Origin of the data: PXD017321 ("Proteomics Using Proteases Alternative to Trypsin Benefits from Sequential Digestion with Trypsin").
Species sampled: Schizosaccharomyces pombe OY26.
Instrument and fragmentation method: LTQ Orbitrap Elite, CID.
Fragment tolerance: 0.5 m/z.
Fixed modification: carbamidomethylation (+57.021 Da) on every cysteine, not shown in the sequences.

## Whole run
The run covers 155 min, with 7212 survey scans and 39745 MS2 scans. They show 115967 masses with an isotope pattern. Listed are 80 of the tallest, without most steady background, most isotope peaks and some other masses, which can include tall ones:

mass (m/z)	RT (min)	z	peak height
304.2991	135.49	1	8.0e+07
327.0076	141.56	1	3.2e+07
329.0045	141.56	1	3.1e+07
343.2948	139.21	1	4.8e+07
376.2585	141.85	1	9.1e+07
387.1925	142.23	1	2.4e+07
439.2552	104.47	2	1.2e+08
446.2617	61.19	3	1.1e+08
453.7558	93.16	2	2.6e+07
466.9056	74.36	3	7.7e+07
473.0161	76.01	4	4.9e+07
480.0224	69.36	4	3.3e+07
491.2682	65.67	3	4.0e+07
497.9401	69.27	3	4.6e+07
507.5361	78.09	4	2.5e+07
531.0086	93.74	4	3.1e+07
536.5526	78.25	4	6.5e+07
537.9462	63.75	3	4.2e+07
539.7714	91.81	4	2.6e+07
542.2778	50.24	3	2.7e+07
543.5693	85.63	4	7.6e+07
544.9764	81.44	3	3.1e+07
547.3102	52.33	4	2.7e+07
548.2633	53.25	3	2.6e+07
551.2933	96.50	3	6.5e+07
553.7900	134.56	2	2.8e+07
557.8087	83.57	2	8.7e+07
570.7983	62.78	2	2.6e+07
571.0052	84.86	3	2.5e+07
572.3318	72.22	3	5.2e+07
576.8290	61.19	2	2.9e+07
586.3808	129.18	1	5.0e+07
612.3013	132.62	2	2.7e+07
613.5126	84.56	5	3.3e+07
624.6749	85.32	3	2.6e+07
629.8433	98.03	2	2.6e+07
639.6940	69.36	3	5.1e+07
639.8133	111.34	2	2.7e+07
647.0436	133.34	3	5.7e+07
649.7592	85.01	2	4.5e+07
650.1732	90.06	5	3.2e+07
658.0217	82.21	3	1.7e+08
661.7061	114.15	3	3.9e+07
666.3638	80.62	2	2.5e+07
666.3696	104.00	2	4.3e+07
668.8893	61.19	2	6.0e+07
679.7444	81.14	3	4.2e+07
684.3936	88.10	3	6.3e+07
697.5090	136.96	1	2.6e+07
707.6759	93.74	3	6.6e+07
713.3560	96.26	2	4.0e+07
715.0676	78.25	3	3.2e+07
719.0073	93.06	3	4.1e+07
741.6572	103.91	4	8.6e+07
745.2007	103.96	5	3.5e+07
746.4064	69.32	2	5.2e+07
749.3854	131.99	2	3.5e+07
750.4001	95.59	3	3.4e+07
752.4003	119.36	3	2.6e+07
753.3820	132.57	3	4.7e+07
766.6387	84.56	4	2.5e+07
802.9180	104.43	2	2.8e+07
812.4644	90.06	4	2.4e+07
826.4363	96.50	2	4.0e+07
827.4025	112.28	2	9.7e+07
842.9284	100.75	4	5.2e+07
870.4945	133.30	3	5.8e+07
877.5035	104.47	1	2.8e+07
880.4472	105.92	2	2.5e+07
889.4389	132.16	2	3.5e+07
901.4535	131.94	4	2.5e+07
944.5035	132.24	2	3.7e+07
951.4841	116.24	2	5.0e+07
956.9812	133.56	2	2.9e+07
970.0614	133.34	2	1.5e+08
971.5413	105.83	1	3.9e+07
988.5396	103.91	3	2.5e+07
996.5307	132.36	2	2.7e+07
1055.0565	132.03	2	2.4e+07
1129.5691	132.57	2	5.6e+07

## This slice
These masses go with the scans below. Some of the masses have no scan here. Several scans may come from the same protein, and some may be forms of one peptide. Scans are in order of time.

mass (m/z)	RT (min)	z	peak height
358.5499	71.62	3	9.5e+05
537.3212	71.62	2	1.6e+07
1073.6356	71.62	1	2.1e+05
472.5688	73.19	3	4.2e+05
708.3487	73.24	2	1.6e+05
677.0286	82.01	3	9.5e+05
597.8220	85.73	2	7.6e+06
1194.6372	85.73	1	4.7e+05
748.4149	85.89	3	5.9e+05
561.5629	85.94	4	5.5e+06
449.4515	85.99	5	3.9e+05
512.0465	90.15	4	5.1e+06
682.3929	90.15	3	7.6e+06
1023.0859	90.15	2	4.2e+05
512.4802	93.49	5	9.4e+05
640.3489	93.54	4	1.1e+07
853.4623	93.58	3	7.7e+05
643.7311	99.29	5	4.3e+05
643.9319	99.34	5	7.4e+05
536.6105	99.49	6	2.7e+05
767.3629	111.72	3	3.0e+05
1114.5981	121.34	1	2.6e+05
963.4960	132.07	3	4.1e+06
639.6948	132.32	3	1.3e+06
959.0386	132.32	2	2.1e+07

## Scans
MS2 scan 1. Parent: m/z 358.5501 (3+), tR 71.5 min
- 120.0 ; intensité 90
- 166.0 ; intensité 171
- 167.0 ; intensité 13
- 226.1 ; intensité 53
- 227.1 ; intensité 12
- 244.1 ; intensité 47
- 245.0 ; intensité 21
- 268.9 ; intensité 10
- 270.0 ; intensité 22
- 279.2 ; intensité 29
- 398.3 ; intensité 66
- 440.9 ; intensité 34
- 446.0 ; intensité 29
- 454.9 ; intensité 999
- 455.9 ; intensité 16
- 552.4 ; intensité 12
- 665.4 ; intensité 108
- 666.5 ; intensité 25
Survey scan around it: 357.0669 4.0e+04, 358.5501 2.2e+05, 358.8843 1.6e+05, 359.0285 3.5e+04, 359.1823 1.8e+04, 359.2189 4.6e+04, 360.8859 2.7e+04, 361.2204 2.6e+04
Peptide candidates:
- DKPKNVLIF - probable
From: Ribosome-associated molecular chaperone sks2 (sks2, Q10284)
Labelled peaks: 454.9 is b8^2+, 166.0 is y1, 665.4 is b6-NH3, 120.0 is imm. F, 398.3 is b7^2+, 244.1 is b2, 279.2 is y2, 666.5 is b6-NH3 isotope

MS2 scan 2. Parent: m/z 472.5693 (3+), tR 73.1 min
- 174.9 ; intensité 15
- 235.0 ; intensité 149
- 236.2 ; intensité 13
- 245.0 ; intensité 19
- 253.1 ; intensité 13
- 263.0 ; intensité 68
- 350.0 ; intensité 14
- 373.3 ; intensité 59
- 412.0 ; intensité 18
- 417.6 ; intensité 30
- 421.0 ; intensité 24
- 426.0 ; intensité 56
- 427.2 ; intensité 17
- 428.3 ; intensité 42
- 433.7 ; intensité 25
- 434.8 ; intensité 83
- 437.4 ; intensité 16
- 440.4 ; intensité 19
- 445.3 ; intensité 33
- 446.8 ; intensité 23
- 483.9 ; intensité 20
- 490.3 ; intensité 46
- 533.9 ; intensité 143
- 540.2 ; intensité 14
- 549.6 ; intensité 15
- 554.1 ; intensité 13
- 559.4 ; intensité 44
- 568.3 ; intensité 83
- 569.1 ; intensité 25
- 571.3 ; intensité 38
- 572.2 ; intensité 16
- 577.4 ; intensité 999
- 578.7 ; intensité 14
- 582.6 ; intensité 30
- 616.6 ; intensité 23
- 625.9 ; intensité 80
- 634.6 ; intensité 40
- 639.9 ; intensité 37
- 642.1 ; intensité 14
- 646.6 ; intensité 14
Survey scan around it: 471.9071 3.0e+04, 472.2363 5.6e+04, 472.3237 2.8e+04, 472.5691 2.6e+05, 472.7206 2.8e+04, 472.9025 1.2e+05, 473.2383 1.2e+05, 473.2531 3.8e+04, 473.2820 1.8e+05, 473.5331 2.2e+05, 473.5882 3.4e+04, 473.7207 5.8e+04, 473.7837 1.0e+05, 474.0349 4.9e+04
Peptide candidates:
- DFSSSITRARFE - probable
From: Ribosome-associated molecular chaperone sks2 (sks2, Q10284)
Labelled peaks: 577.4 is y10^2+, 235.0 is a2, 533.9 is y9^2+, 568.3 is y10-H2O^2+, 625.9 is b11-H2O^2+, 263.0 is b2, 490.3 is y8^2+, 446.8 is y7^2+

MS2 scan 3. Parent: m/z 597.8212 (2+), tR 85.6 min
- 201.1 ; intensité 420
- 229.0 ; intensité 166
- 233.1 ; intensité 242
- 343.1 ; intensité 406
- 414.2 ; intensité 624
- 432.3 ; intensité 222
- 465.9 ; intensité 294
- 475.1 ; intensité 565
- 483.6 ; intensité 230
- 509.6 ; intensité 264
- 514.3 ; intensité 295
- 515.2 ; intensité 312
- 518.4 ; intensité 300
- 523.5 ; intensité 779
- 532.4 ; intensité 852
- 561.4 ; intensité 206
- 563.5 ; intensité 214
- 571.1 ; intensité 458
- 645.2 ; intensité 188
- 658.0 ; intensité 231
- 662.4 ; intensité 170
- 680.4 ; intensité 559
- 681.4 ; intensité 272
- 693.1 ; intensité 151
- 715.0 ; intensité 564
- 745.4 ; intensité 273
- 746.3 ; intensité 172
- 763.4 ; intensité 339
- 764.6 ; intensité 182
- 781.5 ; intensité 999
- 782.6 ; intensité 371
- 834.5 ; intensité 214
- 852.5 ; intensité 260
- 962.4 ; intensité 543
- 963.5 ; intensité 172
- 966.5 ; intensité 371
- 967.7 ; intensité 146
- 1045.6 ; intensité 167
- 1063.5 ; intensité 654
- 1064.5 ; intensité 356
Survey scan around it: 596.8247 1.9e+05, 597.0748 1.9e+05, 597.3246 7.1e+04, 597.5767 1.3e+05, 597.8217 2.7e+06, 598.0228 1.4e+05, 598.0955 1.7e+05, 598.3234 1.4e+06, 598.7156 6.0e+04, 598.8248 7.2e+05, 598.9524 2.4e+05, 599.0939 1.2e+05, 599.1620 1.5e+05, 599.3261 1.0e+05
Peptide candidates:
- DINATTFKATI - secure
From: Ribosome-associated molecular chaperone sks2 (sks2, Q10284)
Labelled peaks: 781.5 is y7, 532.4 is b10^2+, 1063.5 is b10, 414.2 is b4, 680.4 is y6, 962.4 is b9, 201.1 is a2, 343.1 is b3, 782.6 is y7 isotope, 966.5 is y9, 1064.5 is b10 isotope, 763.4 is b7, 515.2 is b5, 745.4 is b7-H2O, 681.4 is y6 isotope, 852.5 is y8, 233.1 is y2, 432.3 is y4, 834.5 is y8-H2O, 561.4 is y5-H2O, 963.5 is b9 isotope, 662.4 is y6-H2O, 1045.6 is b10-H2O, 229.0 is b2

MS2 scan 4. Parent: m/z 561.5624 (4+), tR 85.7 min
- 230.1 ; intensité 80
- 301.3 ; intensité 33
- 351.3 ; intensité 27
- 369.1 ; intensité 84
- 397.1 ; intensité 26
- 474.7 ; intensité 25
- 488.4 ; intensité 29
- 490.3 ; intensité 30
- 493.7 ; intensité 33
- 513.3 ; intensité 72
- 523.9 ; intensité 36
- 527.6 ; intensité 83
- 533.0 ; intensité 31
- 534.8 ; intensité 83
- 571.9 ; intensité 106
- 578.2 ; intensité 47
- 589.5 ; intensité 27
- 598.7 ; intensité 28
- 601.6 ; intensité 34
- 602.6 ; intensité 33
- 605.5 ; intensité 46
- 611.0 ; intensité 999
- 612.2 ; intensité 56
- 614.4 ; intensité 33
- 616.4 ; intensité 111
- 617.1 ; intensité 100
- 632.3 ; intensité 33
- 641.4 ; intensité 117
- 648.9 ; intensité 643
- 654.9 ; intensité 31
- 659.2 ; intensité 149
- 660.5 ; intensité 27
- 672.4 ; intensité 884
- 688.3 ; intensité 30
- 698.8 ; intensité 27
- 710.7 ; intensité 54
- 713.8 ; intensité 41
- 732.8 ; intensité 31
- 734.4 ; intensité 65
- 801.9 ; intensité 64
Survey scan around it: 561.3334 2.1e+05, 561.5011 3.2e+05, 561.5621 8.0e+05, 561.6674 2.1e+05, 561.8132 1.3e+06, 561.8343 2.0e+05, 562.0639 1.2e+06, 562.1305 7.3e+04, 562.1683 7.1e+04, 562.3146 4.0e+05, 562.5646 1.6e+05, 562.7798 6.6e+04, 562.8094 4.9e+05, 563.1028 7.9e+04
Peptide candidates:
- DNALVEHFIQEFKRKQKI - secure
From: Ribosome-associated molecular chaperone sks2 (sks2, Q10284)
Labelled peaks: 611.0 is y14^3+, 672.4 is y5, 648.9 is b11^2+, 659.2 is y10^2+, 571.9 is y13-H2O^3+, 534.8 is y12^3+, 230.1 is b2, 513.3 is b5

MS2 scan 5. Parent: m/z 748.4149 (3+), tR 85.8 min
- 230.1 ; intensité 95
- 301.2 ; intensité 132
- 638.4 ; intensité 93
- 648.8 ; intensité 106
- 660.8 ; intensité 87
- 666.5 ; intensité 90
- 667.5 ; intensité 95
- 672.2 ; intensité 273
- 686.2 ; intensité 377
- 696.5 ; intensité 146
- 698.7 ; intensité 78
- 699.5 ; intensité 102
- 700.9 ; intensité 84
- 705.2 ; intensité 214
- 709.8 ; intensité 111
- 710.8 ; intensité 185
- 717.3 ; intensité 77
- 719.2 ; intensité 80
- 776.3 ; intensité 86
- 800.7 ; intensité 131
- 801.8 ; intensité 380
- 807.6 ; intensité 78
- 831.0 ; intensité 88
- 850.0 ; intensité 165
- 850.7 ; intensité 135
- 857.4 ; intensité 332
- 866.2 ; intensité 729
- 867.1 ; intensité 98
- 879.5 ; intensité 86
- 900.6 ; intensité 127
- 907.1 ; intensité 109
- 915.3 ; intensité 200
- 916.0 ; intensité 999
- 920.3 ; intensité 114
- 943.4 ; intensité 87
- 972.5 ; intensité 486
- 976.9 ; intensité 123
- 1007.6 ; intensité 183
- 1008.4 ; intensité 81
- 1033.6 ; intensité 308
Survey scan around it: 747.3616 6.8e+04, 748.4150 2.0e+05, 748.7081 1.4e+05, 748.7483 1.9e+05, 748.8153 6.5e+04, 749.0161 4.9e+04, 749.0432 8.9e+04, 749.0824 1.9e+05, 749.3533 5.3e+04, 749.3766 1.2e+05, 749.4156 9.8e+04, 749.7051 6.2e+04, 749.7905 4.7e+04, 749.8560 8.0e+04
Peptide candidates:
- DNALVEHFIQEFKRKQKI - probable
From: Ribosome-associated molecular chaperone sks2 (sks2, Q10284)
Labelled peaks: 916.0 is y14^2+, 866.2 is y13^2+, 972.5 is y15^2+, 801.8 is y12^2+, 672.2 is y16^3+ or y5, 1007.6 is y16^2+, 301.2 is b3, 800.7 is y6, 648.8 is b11^2+ or y15^3+, 230.1 is b2

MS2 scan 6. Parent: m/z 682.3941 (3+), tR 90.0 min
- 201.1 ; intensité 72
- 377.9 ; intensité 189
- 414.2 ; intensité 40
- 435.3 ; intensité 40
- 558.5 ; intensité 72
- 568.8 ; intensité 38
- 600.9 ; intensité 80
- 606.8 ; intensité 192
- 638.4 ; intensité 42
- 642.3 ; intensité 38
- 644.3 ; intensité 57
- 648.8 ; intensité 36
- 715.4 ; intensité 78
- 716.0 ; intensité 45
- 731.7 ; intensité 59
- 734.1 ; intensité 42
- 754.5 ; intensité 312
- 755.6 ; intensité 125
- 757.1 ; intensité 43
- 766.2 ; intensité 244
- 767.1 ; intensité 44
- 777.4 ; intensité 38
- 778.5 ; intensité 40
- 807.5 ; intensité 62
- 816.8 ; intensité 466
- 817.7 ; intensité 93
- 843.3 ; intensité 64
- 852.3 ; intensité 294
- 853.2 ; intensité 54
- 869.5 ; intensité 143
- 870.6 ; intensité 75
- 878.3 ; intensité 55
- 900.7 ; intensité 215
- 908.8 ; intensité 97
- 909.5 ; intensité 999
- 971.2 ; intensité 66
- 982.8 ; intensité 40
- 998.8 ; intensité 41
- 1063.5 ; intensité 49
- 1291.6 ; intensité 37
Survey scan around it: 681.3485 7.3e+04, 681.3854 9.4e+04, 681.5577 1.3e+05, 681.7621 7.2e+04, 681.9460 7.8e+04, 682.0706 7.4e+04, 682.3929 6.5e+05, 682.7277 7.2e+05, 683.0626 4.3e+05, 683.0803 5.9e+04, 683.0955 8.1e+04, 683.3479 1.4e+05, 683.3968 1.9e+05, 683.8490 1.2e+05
Peptide candidates:
- DINATTFKATIDPVAKVLK - secure
From: Ribosome-associated molecular chaperone sks2 (sks2, Q10284)
Labelled peaks: 909.5 is y17^2+, 816.8 is y15^2+, 754.5 is y7, 852.3 is y16^2+, 766.2 is y14^2+, 606.8 is y17^3+, 377.9 is y7^2+, 869.5 is y8, 755.6 is y7 isotope, 715.4 is y13^2+, 870.6 is y8 isotope, 201.1 is a2, 558.5 is y5, 807.5 is y15-H2O^2+, 644.3 is y18^3+, 1063.5 is b10, 757.1 is y14-H2O^2+, 414.2 is b4, 435.3 is y8^2+, 982.8 is y9, 1291.6 is b12

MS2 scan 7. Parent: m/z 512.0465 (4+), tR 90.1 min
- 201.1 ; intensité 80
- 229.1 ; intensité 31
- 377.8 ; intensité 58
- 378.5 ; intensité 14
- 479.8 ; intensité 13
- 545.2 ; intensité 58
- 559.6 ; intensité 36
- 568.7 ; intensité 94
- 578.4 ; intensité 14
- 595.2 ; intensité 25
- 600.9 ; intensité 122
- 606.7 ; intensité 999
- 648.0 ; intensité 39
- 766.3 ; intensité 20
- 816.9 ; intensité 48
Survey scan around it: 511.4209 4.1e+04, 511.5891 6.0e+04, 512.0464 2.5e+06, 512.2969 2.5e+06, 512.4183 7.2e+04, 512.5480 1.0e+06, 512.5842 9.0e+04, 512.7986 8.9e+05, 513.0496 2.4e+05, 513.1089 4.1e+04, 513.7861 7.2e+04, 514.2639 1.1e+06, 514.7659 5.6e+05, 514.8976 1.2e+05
Same neutral mass as scan 6, at another charge and at about the same time. The peaks in common include scan 6's y7^2+, y15^2+ and y17^3+.
Peptide candidates:
- DINATTFKATIDPVAKVLK - probable
From: Ribosome-associated molecular chaperone sks2 (sks2, Q10284)
Labelled peaks: 606.7 is y17^3+, 568.7 is y16^3+, 201.1 is a2, 377.8 is y7^2+, 816.9 is y15^2+, 229.1 is b2

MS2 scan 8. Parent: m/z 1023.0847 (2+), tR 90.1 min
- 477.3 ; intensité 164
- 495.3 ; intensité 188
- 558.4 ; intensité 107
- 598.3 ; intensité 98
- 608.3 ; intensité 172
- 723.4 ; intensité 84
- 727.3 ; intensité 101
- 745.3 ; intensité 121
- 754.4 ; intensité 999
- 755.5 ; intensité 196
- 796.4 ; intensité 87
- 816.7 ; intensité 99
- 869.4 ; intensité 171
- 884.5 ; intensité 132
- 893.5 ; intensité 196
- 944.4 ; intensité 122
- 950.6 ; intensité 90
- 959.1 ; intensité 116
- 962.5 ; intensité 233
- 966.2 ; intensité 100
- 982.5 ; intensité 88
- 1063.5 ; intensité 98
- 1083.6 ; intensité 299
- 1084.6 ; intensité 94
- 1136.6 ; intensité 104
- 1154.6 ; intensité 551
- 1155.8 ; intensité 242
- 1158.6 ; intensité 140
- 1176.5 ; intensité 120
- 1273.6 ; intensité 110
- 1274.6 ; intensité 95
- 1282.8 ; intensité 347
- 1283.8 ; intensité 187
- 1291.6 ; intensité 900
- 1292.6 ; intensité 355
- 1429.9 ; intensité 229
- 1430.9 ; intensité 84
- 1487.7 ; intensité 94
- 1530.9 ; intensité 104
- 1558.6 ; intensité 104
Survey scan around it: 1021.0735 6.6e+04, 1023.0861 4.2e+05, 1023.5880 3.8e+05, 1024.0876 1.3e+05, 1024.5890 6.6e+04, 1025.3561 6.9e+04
The same neutral mass as scan 6, in a different charge state and at about the same time. The peaks in common include that scan's b10, b12, y5, y7, y8 and y9.
Peptide candidates:
- DINATTFKATIDPVAKVLK - secure
From: Ribosome-associated molecular chaperone sks2 (sks2, Q10284)
Labelled peaks: 754.4 is y7, 1291.6 is b12, 1154.6 is y11, 1292.6 is b12 isotope, 1282.8 is y12, 1083.6 is y10, 962.5 is b9, 1429.9 is y13, 893.5 is b17^2+, 755.5 is y7 isotope, 1283.8 is y12 isotope, 869.4 is y8, 1158.6 is b11-H2O, 944.4 is b9-H2O, 745.3 is b7-H2O, 1176.5 is b11, 1273.6 is b12-H2O, 558.4 is y5, 1136.6 is y11-H2O, 1558.6 is b15, 1530.9 is y14, 598.3 is b6-H2O, 1063.5 is b10, 1487.7 is b14, 1084.6 is y10 isotope, 982.5 is y9, 1430.9 is y13 isotope

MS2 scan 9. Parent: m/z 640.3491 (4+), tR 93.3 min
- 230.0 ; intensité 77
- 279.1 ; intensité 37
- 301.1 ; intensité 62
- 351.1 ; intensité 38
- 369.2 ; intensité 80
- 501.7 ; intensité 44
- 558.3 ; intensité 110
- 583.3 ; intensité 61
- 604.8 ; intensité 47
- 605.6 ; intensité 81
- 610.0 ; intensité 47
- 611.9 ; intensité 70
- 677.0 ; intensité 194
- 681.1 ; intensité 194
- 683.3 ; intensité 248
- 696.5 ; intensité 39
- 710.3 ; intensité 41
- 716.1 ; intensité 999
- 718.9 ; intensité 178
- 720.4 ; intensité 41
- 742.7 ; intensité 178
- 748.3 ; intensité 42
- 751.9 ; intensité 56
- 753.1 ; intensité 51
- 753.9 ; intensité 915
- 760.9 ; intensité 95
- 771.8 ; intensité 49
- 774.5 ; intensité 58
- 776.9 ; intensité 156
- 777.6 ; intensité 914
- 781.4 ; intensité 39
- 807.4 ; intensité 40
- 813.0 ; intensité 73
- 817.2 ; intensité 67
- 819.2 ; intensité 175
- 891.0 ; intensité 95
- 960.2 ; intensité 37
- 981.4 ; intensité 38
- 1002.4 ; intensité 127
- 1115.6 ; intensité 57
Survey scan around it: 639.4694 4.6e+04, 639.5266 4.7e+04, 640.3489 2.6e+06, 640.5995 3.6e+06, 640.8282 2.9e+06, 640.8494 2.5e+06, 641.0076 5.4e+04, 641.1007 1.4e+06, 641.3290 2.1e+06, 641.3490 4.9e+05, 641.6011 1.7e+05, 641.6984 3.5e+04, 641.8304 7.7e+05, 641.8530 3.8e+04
Compared with scan 5, this peptide measures about 315.14 Da heavier. The peaks in common include that scan's b2 and b3. Moved by the same mass: scan 5's y6 to 1115.6 (y9 here).
Peptide candidates:
- DNALVEHFIQEFKRKQKIDIS - probable
From: Ribosome-associated molecular chaperone sks2 (sks2, Q10284)
Labelled peaks: 716.1 is y17^3+, 753.9 is y18^3+, 677.0 is y16-H2O^3+ or y16-NH3^3+, 742.7 is b18^3+, 558.3 is y5-NH3 or y9^2+, 760.9 is y12^2+, 891.0 is y14^2+, 230.0 is b2, 817.2 is y13^2+, 301.1 is b3, 1115.6 is y9, 696.5 is y11^2+

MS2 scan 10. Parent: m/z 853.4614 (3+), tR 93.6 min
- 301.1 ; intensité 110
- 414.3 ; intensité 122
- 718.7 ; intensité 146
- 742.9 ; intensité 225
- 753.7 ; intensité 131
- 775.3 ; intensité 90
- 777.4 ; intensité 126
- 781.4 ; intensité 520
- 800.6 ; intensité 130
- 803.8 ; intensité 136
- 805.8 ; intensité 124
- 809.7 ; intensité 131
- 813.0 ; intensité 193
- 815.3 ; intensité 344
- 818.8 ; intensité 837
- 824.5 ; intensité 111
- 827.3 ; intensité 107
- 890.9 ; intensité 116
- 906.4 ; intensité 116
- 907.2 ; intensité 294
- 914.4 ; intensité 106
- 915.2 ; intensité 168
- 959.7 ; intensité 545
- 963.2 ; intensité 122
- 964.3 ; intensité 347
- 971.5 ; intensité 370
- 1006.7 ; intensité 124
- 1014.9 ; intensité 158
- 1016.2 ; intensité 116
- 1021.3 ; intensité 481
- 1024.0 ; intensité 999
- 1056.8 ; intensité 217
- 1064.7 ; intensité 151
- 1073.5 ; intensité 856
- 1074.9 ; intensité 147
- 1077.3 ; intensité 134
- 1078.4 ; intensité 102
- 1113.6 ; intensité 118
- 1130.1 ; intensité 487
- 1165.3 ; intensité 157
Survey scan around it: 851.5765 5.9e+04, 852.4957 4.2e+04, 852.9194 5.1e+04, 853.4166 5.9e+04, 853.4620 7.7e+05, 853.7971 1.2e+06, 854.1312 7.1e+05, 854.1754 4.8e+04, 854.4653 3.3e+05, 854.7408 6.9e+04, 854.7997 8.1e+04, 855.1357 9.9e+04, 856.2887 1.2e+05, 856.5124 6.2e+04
Same neutral mass as scan 9, in a different charge state and at about the same time. Recurring here: that scan's b3, y14^2+ and y18^3+.
Peptide candidates:
- DNALVEHFIQEFKRKQKIDIS - probable
From: Ribosome-associated molecular chaperone sks2 (sks2, Q10284)
Labelled peaks: 1024.0 is y16^2+, 1073.5 is y17^2+, 818.8 is b20^3+, 1130.1 is y18^2+, 815.3 is y20^3+, 1056.8 is b17^2+, 1165.3 is y19^2+, 753.7 is y18^3+, 777.4 is b13-H2O^2+ or y19^3+, 414.3 is b4, 1113.6 is b18^2+, 890.9 is y14^2+, 301.1 is b3

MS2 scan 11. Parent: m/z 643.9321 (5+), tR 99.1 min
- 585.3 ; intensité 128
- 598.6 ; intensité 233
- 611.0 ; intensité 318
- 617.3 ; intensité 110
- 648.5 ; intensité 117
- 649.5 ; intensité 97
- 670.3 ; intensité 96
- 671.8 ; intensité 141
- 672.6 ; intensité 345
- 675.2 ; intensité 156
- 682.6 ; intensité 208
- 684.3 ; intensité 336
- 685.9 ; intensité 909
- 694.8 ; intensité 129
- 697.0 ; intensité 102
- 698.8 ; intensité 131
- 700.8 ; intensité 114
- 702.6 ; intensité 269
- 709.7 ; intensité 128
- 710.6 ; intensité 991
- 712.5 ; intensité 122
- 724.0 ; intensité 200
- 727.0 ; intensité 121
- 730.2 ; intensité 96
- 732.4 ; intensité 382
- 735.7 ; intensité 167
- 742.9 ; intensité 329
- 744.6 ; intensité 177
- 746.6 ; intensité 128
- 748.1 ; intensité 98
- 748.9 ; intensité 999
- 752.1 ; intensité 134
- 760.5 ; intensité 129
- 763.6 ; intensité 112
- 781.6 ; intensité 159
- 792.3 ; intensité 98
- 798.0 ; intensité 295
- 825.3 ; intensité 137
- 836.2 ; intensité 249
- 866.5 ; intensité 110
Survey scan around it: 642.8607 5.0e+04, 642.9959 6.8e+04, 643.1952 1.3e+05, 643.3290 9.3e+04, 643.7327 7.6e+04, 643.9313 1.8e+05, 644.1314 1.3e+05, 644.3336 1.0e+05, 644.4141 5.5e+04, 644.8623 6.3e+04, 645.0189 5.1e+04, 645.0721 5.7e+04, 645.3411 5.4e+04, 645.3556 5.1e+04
Peptide candidates:
- DTHLGGEDFDNALVEHFIQEFKRKQKI at M+1 - probable
From: Ribosome-associated molecular chaperone sks2 (sks2, Q10284)
Labelled peaks: 748.9 is y18^3+, 710.6 is b7 or y17^3+, 672.6 is y5, 742.9 is b14^2+, 611.0 is y14^3+, 825.3 is b8

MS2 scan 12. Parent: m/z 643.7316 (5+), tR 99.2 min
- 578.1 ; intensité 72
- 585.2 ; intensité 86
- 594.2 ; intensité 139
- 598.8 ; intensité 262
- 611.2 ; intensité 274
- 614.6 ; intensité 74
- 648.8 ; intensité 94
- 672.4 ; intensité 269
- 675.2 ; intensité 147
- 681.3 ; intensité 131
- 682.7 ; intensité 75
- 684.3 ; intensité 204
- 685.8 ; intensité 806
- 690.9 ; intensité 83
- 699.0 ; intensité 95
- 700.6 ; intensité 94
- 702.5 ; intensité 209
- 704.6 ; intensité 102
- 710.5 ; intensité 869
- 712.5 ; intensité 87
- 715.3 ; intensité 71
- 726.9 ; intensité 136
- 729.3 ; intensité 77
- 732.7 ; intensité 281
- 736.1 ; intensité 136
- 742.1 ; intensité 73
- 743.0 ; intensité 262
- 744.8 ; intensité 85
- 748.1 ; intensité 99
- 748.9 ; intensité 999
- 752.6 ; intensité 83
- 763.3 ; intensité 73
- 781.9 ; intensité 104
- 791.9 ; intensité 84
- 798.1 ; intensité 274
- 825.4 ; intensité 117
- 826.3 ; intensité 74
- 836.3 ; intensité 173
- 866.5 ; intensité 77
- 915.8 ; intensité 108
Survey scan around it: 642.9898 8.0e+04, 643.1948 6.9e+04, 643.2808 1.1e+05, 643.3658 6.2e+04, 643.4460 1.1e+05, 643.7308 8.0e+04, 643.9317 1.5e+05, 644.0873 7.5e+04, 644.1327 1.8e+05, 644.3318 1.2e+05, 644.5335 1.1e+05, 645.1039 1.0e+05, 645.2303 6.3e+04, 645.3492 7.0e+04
Peptide candidates:
- DTHLGGEDFDNALVEHFIQEFKRKQKI - probable
From: Ribosome-associated molecular chaperone sks2 (sks2, Q10284)
Labelled peaks: 710.5 is b7 or y17^3+, 672.4 is y5, 743.0 is b14^2+, 825.4 is b8, 915.8 is y14^2+, 826.3 is b8 isotope

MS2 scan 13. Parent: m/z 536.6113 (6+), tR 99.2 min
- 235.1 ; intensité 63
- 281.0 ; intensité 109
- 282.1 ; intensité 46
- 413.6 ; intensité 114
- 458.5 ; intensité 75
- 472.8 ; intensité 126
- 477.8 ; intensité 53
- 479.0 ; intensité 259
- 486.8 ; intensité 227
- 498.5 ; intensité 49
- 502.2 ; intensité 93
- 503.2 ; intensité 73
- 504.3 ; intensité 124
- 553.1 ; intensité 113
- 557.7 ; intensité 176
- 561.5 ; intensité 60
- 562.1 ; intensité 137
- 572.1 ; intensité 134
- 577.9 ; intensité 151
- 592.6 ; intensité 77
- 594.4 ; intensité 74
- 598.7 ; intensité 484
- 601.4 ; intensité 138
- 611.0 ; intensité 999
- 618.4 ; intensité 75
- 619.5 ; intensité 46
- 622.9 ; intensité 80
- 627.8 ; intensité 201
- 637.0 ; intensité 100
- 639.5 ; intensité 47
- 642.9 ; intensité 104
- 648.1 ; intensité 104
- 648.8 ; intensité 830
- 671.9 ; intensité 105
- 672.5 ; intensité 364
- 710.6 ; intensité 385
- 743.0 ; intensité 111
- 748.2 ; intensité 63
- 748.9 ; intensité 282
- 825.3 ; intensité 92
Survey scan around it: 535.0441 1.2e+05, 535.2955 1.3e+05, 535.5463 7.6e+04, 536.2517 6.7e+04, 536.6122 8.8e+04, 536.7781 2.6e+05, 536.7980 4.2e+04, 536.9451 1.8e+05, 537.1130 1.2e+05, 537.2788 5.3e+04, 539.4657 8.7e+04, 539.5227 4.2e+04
The same neutral mass as scan 12, in a different charge state and at about the same time. The peaks in common include scan 12's b8, b14^2+ and y5.
Peptide candidates:
- DTHLGGEDFDNALVEHFIQEFKRKQKI - probable
From: Ribosome-associated molecular chaperone sks2 (sks2, Q10284)
Labelled peaks: 611.0 is y14^3+, 648.8 is y15^3+, 710.6 is b7 or y17^3+, 672.5 is y5, 486.8 is b9^2+, 577.9 is y13^3+, 601.4 is b11^2+, 743.0 is b14^2+, 637.0 is b12^2+, 825.3 is b8, 498.5 is y4-H2O

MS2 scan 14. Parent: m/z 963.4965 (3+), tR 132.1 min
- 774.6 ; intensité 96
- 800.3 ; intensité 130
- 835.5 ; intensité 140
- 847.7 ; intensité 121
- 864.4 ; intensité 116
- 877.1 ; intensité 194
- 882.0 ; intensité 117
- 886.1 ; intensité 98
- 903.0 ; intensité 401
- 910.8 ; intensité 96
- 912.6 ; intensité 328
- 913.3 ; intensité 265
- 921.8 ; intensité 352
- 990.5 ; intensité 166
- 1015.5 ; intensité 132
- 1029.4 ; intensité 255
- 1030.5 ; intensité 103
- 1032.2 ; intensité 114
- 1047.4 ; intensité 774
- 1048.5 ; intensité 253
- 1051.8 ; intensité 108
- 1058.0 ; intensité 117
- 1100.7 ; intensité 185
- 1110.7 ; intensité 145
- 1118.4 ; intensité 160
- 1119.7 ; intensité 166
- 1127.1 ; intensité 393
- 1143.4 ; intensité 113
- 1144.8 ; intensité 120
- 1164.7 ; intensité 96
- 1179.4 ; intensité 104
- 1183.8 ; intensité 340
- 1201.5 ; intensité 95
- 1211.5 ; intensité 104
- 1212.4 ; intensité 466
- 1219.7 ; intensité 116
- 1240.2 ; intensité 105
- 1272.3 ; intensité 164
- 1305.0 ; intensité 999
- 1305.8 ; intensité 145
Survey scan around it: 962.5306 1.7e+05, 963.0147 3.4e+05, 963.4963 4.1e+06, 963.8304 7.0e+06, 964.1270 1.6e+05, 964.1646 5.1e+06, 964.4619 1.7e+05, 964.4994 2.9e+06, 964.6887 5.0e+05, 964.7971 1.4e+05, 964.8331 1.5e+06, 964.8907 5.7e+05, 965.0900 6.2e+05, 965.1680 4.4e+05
Peptide candidates:
- DVSLLKIQGGVFEVLATAGDTHLGGEDF - probable
From: Ribosome-associated molecular chaperone sks2 (sks2, Q10284)
Labelled peaks: 1305.0 is b26^2+, 1047.4 is y10, 921.8 is b18^2+, 912.6 is b18-H2O^2+, 1029.4 is y10-H2O, 1048.5 is y10 isotope, 990.5 is y9, 1118.4 is y11, 1110.7 is b11, 835.5 is b16^2+, 800.3 is b15^2+, 1058.0 is b21^2+, 1240.2 is b25^2+, 1030.5 is y10-H2O isotope, 886.1 is b17^2+, 1201.5 is y12-H2O

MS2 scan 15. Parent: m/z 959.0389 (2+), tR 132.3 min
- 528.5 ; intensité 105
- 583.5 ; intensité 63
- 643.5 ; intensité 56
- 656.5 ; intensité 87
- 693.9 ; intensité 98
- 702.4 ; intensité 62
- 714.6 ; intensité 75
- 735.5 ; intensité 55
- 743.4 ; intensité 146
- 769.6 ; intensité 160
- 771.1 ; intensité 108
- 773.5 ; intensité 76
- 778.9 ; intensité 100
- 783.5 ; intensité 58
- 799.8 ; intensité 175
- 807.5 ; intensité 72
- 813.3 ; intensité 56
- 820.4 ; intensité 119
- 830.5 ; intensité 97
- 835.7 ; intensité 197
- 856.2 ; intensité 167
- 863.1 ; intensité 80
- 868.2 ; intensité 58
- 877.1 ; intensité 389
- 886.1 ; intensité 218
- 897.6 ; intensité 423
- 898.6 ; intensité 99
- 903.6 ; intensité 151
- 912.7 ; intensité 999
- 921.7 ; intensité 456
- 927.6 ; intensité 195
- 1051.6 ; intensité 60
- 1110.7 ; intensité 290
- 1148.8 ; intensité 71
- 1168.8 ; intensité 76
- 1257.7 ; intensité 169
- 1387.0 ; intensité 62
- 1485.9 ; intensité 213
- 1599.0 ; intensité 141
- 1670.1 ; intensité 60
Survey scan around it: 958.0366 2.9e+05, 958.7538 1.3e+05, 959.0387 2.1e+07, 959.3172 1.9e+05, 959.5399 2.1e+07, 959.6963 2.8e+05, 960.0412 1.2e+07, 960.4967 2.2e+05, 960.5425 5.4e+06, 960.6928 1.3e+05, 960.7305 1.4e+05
Compared with scan 14, the neutral mass is about 971.40 Da lighter. Recurring here: that scan's b11, b16^2+, b17^2+ and b18^2+.
Peptide candidates:
- DVSLLKIQGGVFEVLATAG - secure
From: Ribosome-associated molecular chaperone sks2 (sks2, Q10284)
Labelled peaks: 912.7 is b18-H2O^2+, 921.7 is b18^2+, 897.6 is b8, 877.1 is b17-H2O^2+, 1110.7 is b11, 886.1 is b17^2+, 1485.9 is b14, 835.7 is b16^2+, 1257.7 is b12, 769.6 is b7, 1599.0 is b15, 528.5 is b5, 898.6 is b8 isotope, 693.9 is b13^2+, 656.5 is b6, 807.5 is y8, 1148.8 is y12, 1387.0 is b13, 1670.1 is b16, 643.5 is y7-NH3

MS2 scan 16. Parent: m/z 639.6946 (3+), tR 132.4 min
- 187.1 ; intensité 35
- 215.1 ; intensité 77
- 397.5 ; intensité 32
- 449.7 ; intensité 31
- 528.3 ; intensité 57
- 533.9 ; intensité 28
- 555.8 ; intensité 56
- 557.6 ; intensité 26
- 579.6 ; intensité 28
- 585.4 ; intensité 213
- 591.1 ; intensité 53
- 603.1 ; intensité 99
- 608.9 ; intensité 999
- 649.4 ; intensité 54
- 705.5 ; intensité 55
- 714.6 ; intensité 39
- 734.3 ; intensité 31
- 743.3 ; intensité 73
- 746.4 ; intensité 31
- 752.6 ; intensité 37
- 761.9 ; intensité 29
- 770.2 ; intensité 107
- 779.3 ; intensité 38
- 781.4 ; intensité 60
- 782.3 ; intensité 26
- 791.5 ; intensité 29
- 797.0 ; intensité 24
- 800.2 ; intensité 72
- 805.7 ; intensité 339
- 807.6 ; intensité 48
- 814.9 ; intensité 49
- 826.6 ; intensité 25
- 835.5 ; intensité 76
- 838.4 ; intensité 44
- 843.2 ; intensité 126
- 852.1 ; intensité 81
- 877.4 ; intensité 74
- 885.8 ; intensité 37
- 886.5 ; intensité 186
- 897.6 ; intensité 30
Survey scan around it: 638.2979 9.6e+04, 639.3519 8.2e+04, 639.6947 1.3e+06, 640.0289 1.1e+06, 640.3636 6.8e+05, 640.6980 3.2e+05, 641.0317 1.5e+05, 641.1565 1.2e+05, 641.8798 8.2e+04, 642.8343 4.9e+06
The same neutral mass as scan 15, at another charge and at about the same time. Recurring here: scan 15's b5, b8, b16^2+ and y8.
Peptide candidates:
- DVSLLKIQGGVFEVLATAG - probable
From: Ribosome-associated molecular chaperone sks2 (sks2, Q10284)
Labelled peaks: 843.2 is y17-H2O^2+, 852.1 is y17^2+, 215.1 is b2, 835.5 is b16^2+, 528.3 is b5, 807.6 is y8, 187.1 is a2, 897.6 is b8

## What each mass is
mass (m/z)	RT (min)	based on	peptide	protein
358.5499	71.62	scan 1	DKPKNVLIF	sks2
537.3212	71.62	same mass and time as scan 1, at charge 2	DKPKNVLIF	sks2
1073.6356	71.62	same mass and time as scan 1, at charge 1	DKPKNVLIF	sks2
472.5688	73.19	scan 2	DFSSSITRARFE	sks2
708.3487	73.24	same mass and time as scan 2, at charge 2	DFSSSITRARFE	sks2
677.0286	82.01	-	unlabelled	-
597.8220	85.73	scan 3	DINATTFKATI	sks2
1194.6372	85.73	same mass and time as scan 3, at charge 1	DINATTFKATI	sks2
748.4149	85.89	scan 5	DNALVEHFIQEFKRKQKI	sks2
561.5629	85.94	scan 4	DNALVEHFIQEFKRKQKI	sks2
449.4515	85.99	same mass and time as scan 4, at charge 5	DNALVEHFIQEFKRKQKI	sks2
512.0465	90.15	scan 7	DINATTFKATIDPVAKVLK	sks2
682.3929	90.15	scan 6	DINATTFKATIDPVAKVLK	sks2
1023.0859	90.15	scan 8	DINATTFKATIDPVAKVLK	sks2
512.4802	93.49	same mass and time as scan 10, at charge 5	DNALVEHFIQEFKRKQKIDIS	sks2
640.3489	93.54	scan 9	DNALVEHFIQEFKRKQKIDIS	sks2
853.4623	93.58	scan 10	DNALVEHFIQEFKRKQKIDIS	sks2
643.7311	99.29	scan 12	DTHLGGEDFDNALVEHFIQEFKRKQKI	sks2
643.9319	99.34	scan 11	DTHLGGEDFDNALVEHFIQEFKRKQKI at M+1	sks2
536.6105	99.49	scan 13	DTHLGGEDFDNALVEHFIQEFKRKQKI	sks2
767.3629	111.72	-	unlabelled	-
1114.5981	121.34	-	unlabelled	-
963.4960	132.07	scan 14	DVSLLKIQGGVFEVLATAGDTHLGGEDF	sks2
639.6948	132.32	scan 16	DVSLLKIQGGVFEVLATAG	sks2
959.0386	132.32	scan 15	DVSLLKIQGGVFEVLATAG	sks2

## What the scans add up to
- Scans 1, 2, 3, 4, 5, 6, 7, 8, 9, 10, 11, 12, 13, 14, 15 and 16: 9 peptides of Ribosome-associated molecular chaperone sks2 (sks2, Q10284). These scans cover residues 192-200, 208-256 and 294-324 of its 613 residues.